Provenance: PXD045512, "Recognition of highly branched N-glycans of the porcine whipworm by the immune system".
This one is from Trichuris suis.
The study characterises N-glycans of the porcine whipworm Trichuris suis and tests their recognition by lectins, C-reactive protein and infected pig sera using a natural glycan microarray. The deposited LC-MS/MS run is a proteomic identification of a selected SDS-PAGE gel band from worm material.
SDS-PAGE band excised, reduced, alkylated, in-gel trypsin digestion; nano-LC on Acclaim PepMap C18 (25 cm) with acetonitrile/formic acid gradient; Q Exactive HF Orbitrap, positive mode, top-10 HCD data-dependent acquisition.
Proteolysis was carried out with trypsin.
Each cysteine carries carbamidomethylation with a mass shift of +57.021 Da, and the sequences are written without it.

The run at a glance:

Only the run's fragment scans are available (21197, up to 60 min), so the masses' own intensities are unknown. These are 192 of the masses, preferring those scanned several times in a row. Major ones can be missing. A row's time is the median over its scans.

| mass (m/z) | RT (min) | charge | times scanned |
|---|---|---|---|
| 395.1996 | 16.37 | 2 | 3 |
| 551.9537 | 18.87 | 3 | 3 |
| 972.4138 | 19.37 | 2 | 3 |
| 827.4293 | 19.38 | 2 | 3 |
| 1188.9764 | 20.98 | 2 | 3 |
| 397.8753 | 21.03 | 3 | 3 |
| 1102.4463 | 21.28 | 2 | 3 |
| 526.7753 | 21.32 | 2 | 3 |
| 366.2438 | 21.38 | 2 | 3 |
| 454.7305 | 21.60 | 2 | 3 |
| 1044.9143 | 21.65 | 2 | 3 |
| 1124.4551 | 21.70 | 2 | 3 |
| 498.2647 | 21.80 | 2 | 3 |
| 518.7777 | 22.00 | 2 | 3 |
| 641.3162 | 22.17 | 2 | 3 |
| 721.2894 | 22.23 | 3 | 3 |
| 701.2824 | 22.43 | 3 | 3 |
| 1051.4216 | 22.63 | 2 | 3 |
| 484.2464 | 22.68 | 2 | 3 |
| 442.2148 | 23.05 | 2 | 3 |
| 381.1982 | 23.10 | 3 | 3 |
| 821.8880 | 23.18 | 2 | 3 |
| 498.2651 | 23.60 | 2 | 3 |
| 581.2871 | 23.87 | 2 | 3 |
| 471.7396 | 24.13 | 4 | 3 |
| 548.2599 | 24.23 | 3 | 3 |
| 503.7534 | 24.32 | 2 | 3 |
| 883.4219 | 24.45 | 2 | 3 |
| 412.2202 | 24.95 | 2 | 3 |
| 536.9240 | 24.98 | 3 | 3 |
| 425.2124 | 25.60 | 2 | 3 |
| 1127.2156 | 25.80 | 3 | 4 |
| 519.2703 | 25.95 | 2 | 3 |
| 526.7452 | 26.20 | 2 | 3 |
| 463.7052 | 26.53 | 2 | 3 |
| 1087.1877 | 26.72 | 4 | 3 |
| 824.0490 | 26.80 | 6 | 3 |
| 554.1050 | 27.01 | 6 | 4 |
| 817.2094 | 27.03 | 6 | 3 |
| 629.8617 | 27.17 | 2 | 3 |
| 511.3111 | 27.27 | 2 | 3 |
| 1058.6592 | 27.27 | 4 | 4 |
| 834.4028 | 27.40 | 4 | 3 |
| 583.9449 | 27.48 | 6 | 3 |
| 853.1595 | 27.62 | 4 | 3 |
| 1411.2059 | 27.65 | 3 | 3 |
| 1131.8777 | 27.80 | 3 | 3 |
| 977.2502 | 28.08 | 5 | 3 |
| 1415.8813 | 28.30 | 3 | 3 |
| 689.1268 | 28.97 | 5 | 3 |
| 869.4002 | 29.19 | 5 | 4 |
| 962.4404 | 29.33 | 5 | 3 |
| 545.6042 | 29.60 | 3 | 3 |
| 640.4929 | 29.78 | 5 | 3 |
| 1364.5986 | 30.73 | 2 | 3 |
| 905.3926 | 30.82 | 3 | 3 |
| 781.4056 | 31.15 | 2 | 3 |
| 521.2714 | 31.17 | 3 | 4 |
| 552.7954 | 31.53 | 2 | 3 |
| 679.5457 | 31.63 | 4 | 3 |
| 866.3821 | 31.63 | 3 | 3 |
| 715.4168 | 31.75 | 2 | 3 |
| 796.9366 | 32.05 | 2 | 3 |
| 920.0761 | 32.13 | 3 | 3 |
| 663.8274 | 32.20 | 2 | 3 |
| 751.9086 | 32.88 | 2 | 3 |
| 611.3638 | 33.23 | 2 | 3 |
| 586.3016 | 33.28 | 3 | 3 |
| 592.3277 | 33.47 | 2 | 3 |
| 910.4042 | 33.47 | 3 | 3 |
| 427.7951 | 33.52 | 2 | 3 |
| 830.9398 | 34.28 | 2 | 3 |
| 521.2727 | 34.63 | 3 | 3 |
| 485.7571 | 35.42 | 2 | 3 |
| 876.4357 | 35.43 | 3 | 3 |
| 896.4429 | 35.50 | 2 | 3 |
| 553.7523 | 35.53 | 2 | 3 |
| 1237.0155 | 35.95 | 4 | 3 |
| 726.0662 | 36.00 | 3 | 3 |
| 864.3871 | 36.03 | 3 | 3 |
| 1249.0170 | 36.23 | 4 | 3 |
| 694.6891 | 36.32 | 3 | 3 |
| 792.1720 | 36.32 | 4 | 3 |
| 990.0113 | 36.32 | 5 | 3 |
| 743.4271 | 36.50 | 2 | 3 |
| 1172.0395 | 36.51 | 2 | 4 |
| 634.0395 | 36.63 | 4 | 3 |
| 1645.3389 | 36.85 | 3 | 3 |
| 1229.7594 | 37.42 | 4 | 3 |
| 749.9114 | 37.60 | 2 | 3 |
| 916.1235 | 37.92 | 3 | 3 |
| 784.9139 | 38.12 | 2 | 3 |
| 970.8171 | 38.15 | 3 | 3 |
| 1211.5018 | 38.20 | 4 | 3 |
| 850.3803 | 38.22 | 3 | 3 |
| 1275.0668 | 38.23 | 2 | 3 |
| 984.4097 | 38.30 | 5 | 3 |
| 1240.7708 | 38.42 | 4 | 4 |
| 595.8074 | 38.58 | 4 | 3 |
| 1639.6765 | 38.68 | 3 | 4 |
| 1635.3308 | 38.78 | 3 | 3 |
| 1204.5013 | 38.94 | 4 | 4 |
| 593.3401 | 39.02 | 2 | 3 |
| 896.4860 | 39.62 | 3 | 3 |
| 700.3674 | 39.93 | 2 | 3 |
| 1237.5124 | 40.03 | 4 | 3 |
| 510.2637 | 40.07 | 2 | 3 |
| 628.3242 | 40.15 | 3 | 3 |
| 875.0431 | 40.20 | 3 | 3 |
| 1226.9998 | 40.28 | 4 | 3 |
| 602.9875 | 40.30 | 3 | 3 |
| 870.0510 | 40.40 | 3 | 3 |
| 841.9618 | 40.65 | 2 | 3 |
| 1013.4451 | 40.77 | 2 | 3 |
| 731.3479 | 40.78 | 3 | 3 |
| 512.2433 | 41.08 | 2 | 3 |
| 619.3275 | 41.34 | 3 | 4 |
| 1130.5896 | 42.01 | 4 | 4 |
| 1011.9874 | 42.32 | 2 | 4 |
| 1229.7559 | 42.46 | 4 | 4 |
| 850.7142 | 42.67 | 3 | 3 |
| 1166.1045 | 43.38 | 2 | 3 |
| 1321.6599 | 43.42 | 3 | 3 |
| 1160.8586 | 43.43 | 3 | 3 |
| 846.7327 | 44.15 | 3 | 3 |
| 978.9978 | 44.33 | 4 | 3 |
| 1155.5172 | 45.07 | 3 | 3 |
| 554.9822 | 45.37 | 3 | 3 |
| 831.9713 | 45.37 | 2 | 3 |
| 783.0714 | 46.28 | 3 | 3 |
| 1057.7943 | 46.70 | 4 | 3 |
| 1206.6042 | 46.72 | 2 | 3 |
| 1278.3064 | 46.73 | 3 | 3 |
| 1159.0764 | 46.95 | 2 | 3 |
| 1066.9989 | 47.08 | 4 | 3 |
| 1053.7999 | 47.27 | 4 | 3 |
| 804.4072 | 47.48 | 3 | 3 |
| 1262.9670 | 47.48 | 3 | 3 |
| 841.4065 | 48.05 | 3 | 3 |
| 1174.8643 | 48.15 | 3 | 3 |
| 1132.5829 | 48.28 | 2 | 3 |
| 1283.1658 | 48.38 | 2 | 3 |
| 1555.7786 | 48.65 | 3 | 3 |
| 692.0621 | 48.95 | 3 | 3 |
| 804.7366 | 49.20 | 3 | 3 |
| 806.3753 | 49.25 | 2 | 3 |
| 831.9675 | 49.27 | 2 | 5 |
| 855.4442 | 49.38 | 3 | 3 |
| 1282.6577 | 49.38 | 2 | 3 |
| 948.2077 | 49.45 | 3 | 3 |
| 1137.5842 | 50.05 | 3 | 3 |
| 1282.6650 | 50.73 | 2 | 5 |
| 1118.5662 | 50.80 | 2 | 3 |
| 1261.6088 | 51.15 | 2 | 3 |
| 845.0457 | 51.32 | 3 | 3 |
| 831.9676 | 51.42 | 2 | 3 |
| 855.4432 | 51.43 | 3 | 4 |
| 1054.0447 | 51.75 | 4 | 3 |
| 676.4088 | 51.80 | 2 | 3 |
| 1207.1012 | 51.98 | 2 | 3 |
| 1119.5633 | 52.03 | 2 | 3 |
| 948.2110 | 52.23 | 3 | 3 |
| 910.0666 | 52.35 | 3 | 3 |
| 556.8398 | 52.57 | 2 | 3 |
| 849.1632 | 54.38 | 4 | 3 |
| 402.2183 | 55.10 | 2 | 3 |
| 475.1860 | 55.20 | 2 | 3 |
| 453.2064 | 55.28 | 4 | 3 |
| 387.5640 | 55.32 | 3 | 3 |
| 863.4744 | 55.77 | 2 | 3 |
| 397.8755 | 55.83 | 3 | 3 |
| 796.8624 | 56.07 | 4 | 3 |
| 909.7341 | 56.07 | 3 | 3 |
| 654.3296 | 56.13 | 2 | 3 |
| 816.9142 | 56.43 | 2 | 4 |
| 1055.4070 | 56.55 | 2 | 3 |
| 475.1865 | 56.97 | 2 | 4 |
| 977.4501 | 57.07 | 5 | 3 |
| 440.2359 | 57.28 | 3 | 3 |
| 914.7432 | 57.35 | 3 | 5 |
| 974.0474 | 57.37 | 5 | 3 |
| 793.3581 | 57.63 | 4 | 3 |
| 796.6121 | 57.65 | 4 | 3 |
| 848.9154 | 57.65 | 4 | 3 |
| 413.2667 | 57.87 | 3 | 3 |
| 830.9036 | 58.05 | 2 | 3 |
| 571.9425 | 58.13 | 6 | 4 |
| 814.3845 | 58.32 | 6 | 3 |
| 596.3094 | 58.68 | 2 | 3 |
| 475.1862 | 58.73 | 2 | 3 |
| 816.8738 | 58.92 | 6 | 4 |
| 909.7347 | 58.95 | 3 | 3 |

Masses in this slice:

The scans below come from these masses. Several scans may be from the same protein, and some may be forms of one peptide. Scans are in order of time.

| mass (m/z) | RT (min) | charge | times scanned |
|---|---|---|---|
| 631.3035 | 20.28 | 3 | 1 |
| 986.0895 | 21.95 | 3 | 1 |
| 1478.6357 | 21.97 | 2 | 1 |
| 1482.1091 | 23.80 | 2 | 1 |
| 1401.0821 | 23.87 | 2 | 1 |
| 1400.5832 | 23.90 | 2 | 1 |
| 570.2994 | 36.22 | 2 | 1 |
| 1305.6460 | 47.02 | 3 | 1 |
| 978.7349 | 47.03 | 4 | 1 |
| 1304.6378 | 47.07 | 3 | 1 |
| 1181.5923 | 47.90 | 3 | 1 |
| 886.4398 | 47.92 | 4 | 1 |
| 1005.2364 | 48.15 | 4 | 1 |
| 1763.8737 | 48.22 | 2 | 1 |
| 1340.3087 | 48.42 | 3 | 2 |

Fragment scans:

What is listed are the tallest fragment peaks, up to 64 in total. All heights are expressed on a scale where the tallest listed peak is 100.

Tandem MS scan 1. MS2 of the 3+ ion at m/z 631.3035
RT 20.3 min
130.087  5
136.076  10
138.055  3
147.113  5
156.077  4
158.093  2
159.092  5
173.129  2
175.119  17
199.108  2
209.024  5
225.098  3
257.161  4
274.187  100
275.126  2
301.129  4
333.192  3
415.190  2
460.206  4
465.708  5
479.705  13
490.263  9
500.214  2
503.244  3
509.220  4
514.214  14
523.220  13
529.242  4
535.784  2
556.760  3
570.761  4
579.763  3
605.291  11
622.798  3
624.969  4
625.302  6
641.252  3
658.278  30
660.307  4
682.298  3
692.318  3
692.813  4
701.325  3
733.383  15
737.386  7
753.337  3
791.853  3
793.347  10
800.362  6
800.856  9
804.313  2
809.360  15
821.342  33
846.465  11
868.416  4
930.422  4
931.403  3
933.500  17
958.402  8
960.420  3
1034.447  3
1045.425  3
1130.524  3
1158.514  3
Candidate peptides:
1) REENEYHSLKDTDVR picked at isotope +1, probability 99%
From: Calsequestrin (M514_06089, A0A085NKA1)
Peaks accounted for: imm Y 136.076, y1-NH3 158.093, y1 175.119, int(HS) 225.098, y2-NH3 257.161, y2 274.187, int(YH) 301.129, b3 415.190, int(KDTD) 460.206, b7 2+ 479.705, y4 490.263, b8-H2O 2+ 514.214, b8 2+ 523.220, b4 529.242, y9 2+ 535.784, b9-H2O 2+ 570.761, b9 2+ 579.763, y5 605.291, p-H2O 3+ 624.969, p-H2O 3+ 13C 625.302, b5-NH3 641.252, b5 658.278, b11-H2O 2+ 692.318, b11-NH3 2+ 692.813, b11 2+ 701.325, y6 733.383, a6 793.347, b13-H2O 2+ 800.362, b13-H2O 2+ 13C 800.856, b6-NH3 804.313, b13 2+ 809.360, b6 821.342, y7 846.465, y8 933.500, b7 958.402, b8 1045.425, a9 1130.524, b9 1158.514

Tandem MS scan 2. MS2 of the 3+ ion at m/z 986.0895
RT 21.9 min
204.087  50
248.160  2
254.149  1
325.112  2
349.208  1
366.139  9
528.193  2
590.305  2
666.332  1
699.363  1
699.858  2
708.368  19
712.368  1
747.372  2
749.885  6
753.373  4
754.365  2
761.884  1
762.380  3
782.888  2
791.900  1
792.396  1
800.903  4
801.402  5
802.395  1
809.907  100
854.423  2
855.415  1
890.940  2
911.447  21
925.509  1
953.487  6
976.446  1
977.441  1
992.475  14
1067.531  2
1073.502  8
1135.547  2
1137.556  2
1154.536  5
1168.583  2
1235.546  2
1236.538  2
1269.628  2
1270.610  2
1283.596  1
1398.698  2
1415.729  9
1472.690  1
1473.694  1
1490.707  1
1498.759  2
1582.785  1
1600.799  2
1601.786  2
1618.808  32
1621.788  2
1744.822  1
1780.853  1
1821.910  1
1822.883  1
Candidate peptides:
1) RGYNVYTVN(+1540.53)TTK, probability 90%
From: Calsequestrin (M514_06089, A0A085NKA1)
Peaks accounted for: HexNAc oxonium 204.087, y2 248.160, y3 349.208, HexHexNAc oxonium 366.139, Hex2HexNAc oxonium 528.193, b5 590.305, Y0 2+ 708.368, b6 753.373, Y1 2+ 809.907, b7 854.423, Y2 2+ 911.447, y8 925.509, b8 953.487, Y3 2+ 992.475, b9 1067.531, Y4 2+ 1073.502, Y5 2+ 1154.536, b10 1168.583, b11 1269.628, Y0 1415.729, Y1 1618.808, Y2 1821.910

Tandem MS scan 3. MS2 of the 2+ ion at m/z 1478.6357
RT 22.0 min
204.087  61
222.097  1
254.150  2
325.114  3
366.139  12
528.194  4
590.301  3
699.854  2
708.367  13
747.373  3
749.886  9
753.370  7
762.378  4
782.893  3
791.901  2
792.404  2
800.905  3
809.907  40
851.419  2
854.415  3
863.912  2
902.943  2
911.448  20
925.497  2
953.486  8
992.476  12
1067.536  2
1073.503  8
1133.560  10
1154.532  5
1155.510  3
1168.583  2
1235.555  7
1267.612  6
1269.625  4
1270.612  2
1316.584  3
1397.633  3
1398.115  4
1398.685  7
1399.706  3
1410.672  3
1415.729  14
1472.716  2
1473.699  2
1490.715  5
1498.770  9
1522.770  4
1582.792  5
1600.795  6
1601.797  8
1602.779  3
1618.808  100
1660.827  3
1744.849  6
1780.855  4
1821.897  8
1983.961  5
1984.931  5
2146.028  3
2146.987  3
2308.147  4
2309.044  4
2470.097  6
Candidate peptides:
1) RGYNVYTVN(+1540.53)TTK, probability 90%
From: Calsequestrin (M514_06089, A0A085NKA1)
Peaks accounted for: HexNAc oxonium 204.087, HexHexNAc oxonium 366.139, Hex2HexNAc oxonium 528.194, b5 590.301, Y0 2+ 708.367, b6 753.370, Y1 2+ 809.907, b7 854.415, Y2 2+ 911.448, y8 925.497, b8 953.486, Y3 2+ 992.476, b9 1067.536, Y4 2+ 1073.503, Y5 2+ 1154.532, b10 1168.583, b11 1269.625, Y0 1415.729, Y1 1618.808, Y2 1821.897, Y3 1983.961, Y4 2146.028

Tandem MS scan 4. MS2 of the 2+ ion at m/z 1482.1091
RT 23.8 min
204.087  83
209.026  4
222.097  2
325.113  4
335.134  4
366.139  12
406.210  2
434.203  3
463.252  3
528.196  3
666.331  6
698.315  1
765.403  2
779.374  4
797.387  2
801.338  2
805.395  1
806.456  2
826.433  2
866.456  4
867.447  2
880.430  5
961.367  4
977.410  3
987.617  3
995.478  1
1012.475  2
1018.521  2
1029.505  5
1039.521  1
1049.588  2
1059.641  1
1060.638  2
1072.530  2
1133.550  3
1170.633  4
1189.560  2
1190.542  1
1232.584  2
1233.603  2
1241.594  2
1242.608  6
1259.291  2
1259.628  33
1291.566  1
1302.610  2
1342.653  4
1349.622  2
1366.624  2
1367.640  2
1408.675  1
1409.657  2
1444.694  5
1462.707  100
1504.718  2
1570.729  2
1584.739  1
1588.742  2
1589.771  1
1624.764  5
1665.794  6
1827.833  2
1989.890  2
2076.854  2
Candidate peptides:
1) GYNVYTVN(+1702.58)TTK picked at isotope +1, probability 90%
From: Calsequestrin (M514_06089, A0A085NKA1)
Peaks accounted for: HexNAc oxonium 204.087, b3 335.134, HexHexNAc oxonium 366.139, a4 406.210, b4 434.203, y4 463.252, Hex2HexNAc oxonium 528.196, b6 698.315, b7-H2O 779.374, b7 797.387, y7 826.433, b9 1012.475, Y0 1259.628, Y1 1462.707, Y2 1665.794, Y3 1827.833, Y4 1989.890

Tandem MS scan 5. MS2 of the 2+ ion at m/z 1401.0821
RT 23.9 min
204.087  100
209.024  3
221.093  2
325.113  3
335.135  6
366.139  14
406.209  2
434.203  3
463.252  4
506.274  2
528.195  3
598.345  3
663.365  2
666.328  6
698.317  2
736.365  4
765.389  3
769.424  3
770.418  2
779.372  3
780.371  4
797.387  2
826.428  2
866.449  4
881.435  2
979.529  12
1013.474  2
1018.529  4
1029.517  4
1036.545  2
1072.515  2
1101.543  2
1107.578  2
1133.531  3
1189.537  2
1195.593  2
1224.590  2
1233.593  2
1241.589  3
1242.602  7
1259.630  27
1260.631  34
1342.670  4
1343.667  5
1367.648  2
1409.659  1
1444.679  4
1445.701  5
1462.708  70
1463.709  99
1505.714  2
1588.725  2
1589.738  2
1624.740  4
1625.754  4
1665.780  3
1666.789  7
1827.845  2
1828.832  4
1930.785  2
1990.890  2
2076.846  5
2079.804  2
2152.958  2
Candidate peptides:
1) GYNVYTVN(+1540.53)TTK picked at isotope +1, probability 90%
From: Calsequestrin (M514_06089, A0A085NKA1)
Peaks accounted for: HexNAc oxonium 204.087, b2 221.093, b3 335.135, HexHexNAc oxonium 366.139, a4 406.209, b4 434.203, y4 463.252, Hex2HexNAc oxonium 528.195, y6 663.365, b6 698.317, b7-H2O 779.372, b7-H2O 13C 780.371, b7 797.387, y7 826.428, Y0 1259.630, Y0 13C 1260.631, Y1 1462.708, Y1 13C 1463.709, Y2 1665.780, Y2 13C 1666.789, Y3 1827.845

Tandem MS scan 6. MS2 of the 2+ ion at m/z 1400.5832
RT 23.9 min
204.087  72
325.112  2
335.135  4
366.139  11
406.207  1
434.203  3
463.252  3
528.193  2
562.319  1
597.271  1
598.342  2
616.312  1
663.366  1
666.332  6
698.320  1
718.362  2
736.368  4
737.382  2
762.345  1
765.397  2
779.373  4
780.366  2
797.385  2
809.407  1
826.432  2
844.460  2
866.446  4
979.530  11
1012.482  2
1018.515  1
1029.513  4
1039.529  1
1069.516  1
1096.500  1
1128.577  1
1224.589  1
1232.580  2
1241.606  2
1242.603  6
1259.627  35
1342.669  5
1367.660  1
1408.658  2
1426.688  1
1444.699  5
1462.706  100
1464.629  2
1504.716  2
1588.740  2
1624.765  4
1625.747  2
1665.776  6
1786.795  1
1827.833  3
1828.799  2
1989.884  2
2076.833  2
Candidate peptides:
1) GYNVYTVN(+1540.53)TTK, probability 90%
From: Calsequestrin (M514_06089, A0A085NKA1)
Peaks accounted for: HexNAc oxonium 204.087, b3 335.135, HexHexNAc oxonium 366.139, a4 406.207, b4 434.203, y4 463.252, Hex2HexNAc oxonium 528.193, y5 562.319, b5 597.271, y6 663.366, b6 698.320, b7-H2O 779.373, b7-NH3 780.366, b7 797.385, y7-NH3 809.407, y7 826.432, b9 1012.482, y9 1039.529, b10-NH3 1096.500, Y0 1259.627, Y1 1462.706, Y2 1665.776, Y3 1827.833, Y4 1989.884

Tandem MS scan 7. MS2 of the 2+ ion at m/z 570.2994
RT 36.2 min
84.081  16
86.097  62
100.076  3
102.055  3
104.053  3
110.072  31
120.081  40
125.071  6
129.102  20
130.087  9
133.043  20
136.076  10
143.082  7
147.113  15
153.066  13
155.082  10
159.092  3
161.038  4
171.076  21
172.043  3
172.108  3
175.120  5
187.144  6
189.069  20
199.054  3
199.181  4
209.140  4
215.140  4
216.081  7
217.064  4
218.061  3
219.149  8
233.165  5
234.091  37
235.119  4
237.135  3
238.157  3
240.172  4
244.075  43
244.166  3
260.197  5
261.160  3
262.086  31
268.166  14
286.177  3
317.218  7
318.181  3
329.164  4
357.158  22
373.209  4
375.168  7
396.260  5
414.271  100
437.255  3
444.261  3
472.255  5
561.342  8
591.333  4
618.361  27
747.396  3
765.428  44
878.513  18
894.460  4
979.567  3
Candidate peptides:
1) CTIFGFPGLK, probability 99%
From: Calsequestrin (M514_06089, A0A085NKA1)
Peaks accounted for: imm K-NH3 84.081, imm L/I 86.097, imm F 120.081, y1-H2O 129.102, y1-NH3 130.087, a1 133.043, y1 147.113, int(PG) 155.082, int(TI-CO) 187.144, int(TI) 215.140, int(IF-CO) 233.165, a2 234.091, b2-H2O 244.075, y2 260.197, int(IF) 261.160, b2 262.086, int(PGL) 268.166, y3 317.218, int(IFG) 318.181, b3-H2O 357.158, b3 375.168, y4-H2O 396.260, y4 414.271, y5 561.342, y6 618.361, y7 765.428, y8 878.513, y9 979.567

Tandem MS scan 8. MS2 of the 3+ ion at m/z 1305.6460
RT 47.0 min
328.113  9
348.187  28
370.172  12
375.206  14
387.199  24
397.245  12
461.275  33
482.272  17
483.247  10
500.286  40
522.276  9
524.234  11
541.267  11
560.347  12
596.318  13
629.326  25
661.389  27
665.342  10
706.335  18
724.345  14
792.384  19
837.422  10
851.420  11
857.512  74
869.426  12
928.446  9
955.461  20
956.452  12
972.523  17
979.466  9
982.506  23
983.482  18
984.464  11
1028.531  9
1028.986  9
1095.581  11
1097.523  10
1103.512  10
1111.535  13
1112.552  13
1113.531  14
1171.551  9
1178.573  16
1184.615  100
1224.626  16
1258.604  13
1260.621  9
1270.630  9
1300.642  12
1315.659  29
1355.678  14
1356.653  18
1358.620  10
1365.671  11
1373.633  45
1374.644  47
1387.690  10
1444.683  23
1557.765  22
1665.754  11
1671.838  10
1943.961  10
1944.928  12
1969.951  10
Candidate peptides:
1) SGNKIEYYGVFDPHTFISWLLEMPDDPVTVINSK picked at isotope +3, probability 99%
From: Calsequestrin (M514_06089, A0A085NKA1)
Peaks accounted for: int(PDD) 328.113, y3 348.187, b4-NH3 370.172, b4 387.199, int(PVTV) 397.245, y4 461.275, b5-H2O 482.272, b5-NH3 483.247, b5 500.286, int(PDDPV) 524.234, y5 560.347, int(PHTFI) 596.318, b6 629.326, y6 661.389, b7 792.384, y8 857.512, b16 2+ 928.446, b8 955.461, y9 972.523, b10 1111.535, y11 1184.615, b11 1258.604, y12 1315.659, b23-H2O 2+ 1355.678, b12 1373.633, b12 13C 1374.644, y13 1444.683, y14 1557.765, y17 1943.961

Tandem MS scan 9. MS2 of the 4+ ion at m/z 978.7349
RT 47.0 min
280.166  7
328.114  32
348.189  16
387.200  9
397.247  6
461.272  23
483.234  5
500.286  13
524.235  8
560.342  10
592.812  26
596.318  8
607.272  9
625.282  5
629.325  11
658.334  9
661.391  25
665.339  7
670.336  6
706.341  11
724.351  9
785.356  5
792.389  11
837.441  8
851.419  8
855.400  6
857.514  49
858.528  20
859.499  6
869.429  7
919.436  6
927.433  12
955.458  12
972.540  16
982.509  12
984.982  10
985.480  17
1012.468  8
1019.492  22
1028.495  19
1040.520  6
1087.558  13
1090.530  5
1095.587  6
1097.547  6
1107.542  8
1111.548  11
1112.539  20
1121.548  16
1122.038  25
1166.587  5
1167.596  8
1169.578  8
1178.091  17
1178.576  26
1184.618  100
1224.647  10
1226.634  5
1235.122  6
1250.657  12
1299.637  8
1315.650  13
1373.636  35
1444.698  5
Candidate peptides:
1) SGNKIEYYGVFDPHTFISWLLEMPDDPVTVINSK, probability 99%
From: Calsequestrin (M514_06089, A0A085NKA1)
Peaks accounted for: int(PDD) 328.114, y3 348.189, b4 387.200, int(PVTV) 397.247, y4 461.272, int(PHTF) 483.234, b5 500.286, int(PDDPV) 524.235, y5 560.342, y11 2+ 592.812, int(PHTFI) 596.318, int(PDDPVT) 625.282, b6 629.325, y12 2+ 658.334, y6 661.391, b7 792.389, y8 857.514, b16-H2O 2+ 919.436, b8 955.458, y9 972.540, b17 2+ 984.982, b17 2+ 13C 985.480, b9 1012.468, b18-H2O 2+ 1019.492, b18 2+ 1028.495, y10 1087.558, b10 1111.548, b19-H2O 2+ 1112.539, b19 2+ 1121.548, y11-H2O 1166.587, y11-NH3 1167.596, b20-NH3 2+ 1169.578, b20 2+ 1178.091, y11 1184.618, y12 1315.650, b12 1373.636, y13 1444.698

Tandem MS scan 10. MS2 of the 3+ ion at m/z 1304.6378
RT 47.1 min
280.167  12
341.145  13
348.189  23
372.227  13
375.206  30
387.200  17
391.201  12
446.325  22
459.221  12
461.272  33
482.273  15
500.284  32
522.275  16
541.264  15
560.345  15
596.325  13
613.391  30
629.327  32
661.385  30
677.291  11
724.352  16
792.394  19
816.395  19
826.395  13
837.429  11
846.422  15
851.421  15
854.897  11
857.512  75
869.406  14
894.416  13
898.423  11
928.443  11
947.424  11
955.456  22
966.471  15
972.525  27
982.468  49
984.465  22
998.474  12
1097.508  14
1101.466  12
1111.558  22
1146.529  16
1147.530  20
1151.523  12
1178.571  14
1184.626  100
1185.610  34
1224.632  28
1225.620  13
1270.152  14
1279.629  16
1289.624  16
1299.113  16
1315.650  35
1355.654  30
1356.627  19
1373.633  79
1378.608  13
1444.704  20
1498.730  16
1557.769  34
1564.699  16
Same neutral mass as scan 9, at another charge and at about the same time. Recurring here: that scan's y4, y5, y6, y8, y9, y11, y12 and y13.
Candidate peptides:
1) SGNKIEYYGVFDPHTFISWLLEMPDDPVTVINSK, probability 90%
From: Calsequestrin (M514_06089, A0A085NKA1)
Peaks accounted for: y3 348.189, b4 387.200, y4 461.272, b5-H2O 482.273, b5 500.284, y5 560.345, b6 629.327, y6 661.385, b7 792.394, b15 2+ 854.897, y8 857.512, b16 2+ 928.443, b8 955.456, y9 972.525, b10 1111.558, y11 1184.626, b21-H2O 2+ 1225.620, y22 2+ 1270.152, b22 2+ 1299.113, y12 1315.650, b23-H2O 2+ 1355.654, b12-NH3 1356.627, b12 1373.633, y13 1444.704, y14 1557.769

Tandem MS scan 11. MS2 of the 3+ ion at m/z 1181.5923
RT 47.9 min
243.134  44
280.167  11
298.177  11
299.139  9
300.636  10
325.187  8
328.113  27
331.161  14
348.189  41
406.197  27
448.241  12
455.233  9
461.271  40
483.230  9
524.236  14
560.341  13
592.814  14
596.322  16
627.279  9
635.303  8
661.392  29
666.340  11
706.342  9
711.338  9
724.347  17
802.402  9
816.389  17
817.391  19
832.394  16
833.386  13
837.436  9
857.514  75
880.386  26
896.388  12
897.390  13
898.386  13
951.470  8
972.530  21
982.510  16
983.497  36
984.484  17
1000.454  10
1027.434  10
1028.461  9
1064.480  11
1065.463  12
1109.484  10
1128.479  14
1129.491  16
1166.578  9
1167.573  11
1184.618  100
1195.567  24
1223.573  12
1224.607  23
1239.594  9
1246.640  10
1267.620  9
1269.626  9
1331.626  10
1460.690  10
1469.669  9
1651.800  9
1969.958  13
Candidate peptides:
1) IEYYGVFDPHTFISWLLEM(+15.99)PDDPVTVINSK picked at isotope +1, probability 90%
From: Calsequestrin (M514_06089, A0A085NKA1)
Peaks accounted for: b2 243.134, int(PVT-H2O) 280.167, int(PVT) 298.177, int(PDD) 328.113, y3-NH3 331.161, y3 348.189, b3 406.197, y4 461.271, int(PDDPV) 524.236, y5 560.341, y11 2+ 592.814, int(PHTFI) 596.322, y6 661.392, y12 2+ 666.340, y8 857.514, y9 972.530, y11-NH3 1167.573, y11 1184.618, y22-NH3 2+ 1269.626, y12 1331.626, y13 1460.690, b12 1469.669, b14-H2O 1651.800

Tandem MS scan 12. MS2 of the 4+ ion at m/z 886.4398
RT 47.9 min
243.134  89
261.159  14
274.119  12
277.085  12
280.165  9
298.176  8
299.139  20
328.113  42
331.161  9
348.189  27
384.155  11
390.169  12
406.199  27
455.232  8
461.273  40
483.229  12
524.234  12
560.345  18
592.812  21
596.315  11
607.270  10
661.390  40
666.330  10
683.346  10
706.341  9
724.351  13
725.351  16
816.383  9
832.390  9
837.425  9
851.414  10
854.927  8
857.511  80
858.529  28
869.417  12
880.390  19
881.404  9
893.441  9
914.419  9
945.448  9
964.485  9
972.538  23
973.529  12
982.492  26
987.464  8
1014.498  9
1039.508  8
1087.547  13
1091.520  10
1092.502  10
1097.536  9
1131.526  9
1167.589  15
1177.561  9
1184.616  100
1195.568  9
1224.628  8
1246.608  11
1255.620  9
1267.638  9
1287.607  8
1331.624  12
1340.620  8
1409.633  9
Candidate peptides:
1) IEYYGVFDPHTFISWLLEM(+15.99)PDDPVTVINSK picked at isotope +1, probability 90%
From: Calsequestrin (M514_06089, A0A085NKA1)
Peaks accounted for: b2 243.134, int(FI) 261.159, int(SW) 274.119, int(EM(+15.99)) 277.085, int(PVT-H2O) 280.165, int(PVT) 298.176, int(PDD) 328.113, y3-NH3 331.161, y3 348.189, int(YYG) 384.155, int(LEM(+15.99)) 390.169, b3 406.199, y4 461.273, int(YYGV) 483.229, int(PDDPV) 524.234, y5 560.345, y11 2+ 592.812, y6 661.390, y12 2+ 666.330, b6 725.351, y8 857.511, y9 972.538, y11-NH3 1167.589, y11 1184.616

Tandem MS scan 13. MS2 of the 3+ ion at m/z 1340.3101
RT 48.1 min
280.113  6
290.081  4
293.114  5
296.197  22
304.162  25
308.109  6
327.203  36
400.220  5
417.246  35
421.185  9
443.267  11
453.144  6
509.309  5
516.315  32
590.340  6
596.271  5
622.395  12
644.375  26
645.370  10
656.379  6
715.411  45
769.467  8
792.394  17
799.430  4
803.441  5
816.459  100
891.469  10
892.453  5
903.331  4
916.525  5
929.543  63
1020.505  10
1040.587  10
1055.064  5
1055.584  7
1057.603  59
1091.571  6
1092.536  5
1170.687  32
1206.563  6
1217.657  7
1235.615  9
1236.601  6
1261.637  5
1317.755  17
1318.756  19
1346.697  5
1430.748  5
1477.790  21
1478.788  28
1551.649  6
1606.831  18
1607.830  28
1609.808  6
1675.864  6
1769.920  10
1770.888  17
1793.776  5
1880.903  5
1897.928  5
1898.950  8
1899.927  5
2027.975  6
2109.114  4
Candidate peptides:
1) NVIPVVFFSDVEADDDDLEQYECFLQITAQVIER picked at isotope +2, probability 75%
2) NVIPVVFFSDVEADDDDLEQ(+0.98)YECFLQITAQVIER picked at isotope +1, probability 25%
The 1 Da shift has two readings: isotope or deamidation.
From: Calsequestrin (M514_06089, A0A085NKA1)
Peaks accounted for (top candidate): int(CF-CO) 280.113, int(EC) 290.081, int(YE) 293.114, int(PVV) 296.197, y2 304.162, int(CF) 308.109, b3 327.203, y3-NH3 400.220, y3 417.246, int(PVVF) 443.267, int(YEC) 453.144, y4 516.315, b6 622.395, y5 644.375, y6 715.411, b7 769.467, y7-NH3 799.430, y7 816.459, b8 916.525, y8 929.543, y9 1057.603, y10 1170.687, b11 1217.657, y11 1317.755, y11 13C 1318.756, b12 1346.697, y12 1477.790, y12 13C 1478.788, y13 1606.831, y13 13C 1607.830

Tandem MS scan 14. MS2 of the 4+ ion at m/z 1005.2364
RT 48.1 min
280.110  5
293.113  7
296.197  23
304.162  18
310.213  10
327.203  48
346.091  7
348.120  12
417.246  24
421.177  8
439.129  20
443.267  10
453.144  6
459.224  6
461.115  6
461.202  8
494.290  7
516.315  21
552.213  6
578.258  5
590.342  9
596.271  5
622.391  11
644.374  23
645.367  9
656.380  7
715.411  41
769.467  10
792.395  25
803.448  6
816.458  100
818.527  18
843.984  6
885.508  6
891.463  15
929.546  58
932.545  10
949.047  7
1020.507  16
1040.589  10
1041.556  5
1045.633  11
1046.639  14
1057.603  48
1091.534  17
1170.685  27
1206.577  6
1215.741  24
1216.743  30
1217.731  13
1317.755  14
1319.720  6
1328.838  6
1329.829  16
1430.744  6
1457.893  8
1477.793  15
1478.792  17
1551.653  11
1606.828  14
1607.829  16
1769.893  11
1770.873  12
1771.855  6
Candidate peptides:
1) NVIPVVFFSDVEADDDDLEQYECFLQITAQVIER picked at isotope +1, probability 90%
From: Calsequestrin (M514_06089, A0A085NKA1)
Peaks accounted for: int(YE) 293.113, int(PVV) 296.197, y2 304.162, int(VIP) 310.213, b3 327.203, int(DDD) 346.091, y3 417.246, int(PVVF) 443.267, int(YEC) 453.144, int(DDDD) 461.115, y4 516.315, b6 622.391, y5 644.374, y6 715.411, b7 769.467, y7 816.458, y8 929.546, y9 1057.603, y10 1170.685, y11 1317.755, y12 1477.793, y12 13C 1478.792, y13 1606.828, y13 13C 1607.829, y14 1769.893

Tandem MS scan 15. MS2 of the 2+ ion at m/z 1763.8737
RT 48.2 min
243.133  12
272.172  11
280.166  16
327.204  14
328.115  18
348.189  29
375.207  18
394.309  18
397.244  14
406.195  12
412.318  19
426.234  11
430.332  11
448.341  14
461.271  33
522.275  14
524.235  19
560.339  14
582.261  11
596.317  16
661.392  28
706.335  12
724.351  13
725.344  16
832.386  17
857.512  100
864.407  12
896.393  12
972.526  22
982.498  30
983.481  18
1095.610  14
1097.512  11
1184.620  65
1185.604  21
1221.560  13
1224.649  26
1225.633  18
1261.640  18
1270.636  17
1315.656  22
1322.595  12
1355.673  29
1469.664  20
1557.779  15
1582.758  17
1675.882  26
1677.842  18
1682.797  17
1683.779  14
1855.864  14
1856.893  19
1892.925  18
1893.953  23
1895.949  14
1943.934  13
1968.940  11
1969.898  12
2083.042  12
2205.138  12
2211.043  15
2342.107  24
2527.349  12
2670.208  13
Candidate peptides:
1) IEYYGVFDPHTFISWLLEMPDDPVTVINSK picked at isotope +1, probability 99%
From: Calsequestrin (M514_06089, A0A085NKA1)
Peaks accounted for: b2 243.133, int(VIN) 327.204, int(PDD) 328.115, y3 348.189, int(PVTV) 397.244, b3 406.195, y4 461.271, int(PDDPV) 524.235, y5 560.339, int(PHTFI) 596.317, y6 661.392, b6 725.344, y8 857.512, y9 972.526, y11 1184.620, b10 1221.560, y22-NH3 2+ 1261.640, y12 1315.656, b11 1322.595, b12 1469.664, y14 1557.779, b13 1582.758, b15 1855.864, b16 1968.940, b18 2211.043, b19 2342.107

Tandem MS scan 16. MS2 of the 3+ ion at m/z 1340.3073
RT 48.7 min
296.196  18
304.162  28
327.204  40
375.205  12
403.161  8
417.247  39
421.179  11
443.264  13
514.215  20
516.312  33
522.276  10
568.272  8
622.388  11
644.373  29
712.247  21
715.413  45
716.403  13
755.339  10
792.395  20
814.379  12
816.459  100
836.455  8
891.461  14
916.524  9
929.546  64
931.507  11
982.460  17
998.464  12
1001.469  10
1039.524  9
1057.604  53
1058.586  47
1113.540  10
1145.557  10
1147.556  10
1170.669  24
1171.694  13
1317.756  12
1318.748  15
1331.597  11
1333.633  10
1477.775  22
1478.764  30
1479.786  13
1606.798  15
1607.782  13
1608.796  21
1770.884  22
Candidate peptides:
1) NVIPVVFFSDVEADDDDLEQYECFLQITAQVIER picked at isotope +2, probability 60%
2) NVIPVVFFSDVEADDDDLEQYECFLQ(+0.98)ITAQVIER picked at isotope +1, probability 15%
3) NVIPVVFFSDVEADDDDLEQ(+0.98)YECFLQITAQVIER picked at isotope +1, probability 10%
The 1 Da shift has two readings: isotope or deamidation.
From: Calsequestrin (M514_06089, A0A085NKA1)
Peaks accounted for (top candidate): int(PVV) 296.196, y2 304.162, b3 327.204, y3 417.247, int(PVVF) 443.264, y4 516.312, b6 622.388, y5 644.373, y6 715.413, y7 816.459, b8 916.524, y8 929.546, y9 1057.604, y10 1170.669, y11 1317.756, y11 13C 1318.748, p-H2O 3+ 1333.633, y12 1477.775, y13 1606.798

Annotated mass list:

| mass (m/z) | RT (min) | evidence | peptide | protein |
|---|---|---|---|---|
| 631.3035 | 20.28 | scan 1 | REENEYHSLKDTDVR picked at isotope +1 | Calsequestrin (A0A085NKA1) |
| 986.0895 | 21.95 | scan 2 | RGYNVYTVN(+1540.53)TTK | Calsequestrin (A0A085NKA1) |
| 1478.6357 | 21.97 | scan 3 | RGYNVYTVN(+1540.53)TTK | Calsequestrin (A0A085NKA1) |
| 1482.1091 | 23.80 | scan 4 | GYNVYTVN(+1702.58)TTK picked at isotope +1 | Calsequestrin (A0A085NKA1) |
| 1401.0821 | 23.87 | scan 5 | GYNVYTVN(+1540.53)TTK picked at isotope +1 | Calsequestrin (A0A085NKA1) |
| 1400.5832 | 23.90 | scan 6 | GYNVYTVN(+1540.53)TTK | Calsequestrin (A0A085NKA1) |
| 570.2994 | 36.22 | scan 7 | CTIFGFPGLK | Calsequestrin (A0A085NKA1) |
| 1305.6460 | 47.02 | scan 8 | SGNKIEYYGVFDPHTFISWLLEMPDDPVTVINSK picked at isotope +3 | Calsequestrin (A0A085NKA1) |
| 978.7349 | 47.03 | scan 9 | SGNKIEYYGVFDPHTFISWLLEMPDDPVTVINSK | Calsequestrin (A0A085NKA1) |
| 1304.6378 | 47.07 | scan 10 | SGNKIEYYGVFDPHTFISWLLEMPDDPVTVINSK | Calsequestrin (A0A085NKA1) |
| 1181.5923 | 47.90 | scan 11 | IEYYGVFDPHTFISWLLEM(+15.99)PDDPVTVINSK picked at isotope +1 | Calsequestrin (A0A085NKA1) |
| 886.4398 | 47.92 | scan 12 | IEYYGVFDPHTFISWLLEM(+15.99)PDDPVTVINSK picked at isotope +1 | Calsequestrin (A0A085NKA1) |
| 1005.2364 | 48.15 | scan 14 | NVIPVVFFSDVEADDDDLEQYECFLQITAQVIER picked at isotope +1 | Calsequestrin (A0A085NKA1) |
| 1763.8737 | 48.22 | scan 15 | IEYYGVFDPHTFISWLLEMPDDPVTVINSK picked at isotope +1 | Calsequestrin (A0A085NKA1) |
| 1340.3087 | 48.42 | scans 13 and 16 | NVIPVVFFSDVEADDDDLEQYECFLQITAQVIER picked at isotope +2 (uncertain) | Calsequestrin (A0A085NKA1) |

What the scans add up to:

- Scans 1, 2, 3, 4, 5, 6, 7, 8, 9, 10, 11, 12, 13, 14, 15 and 16: 7 peptides of Calsequestrin (M514_06089, A0A085NKA1). These scans cover residues 24-33, 57-102 and 124-172 of its 409 residues.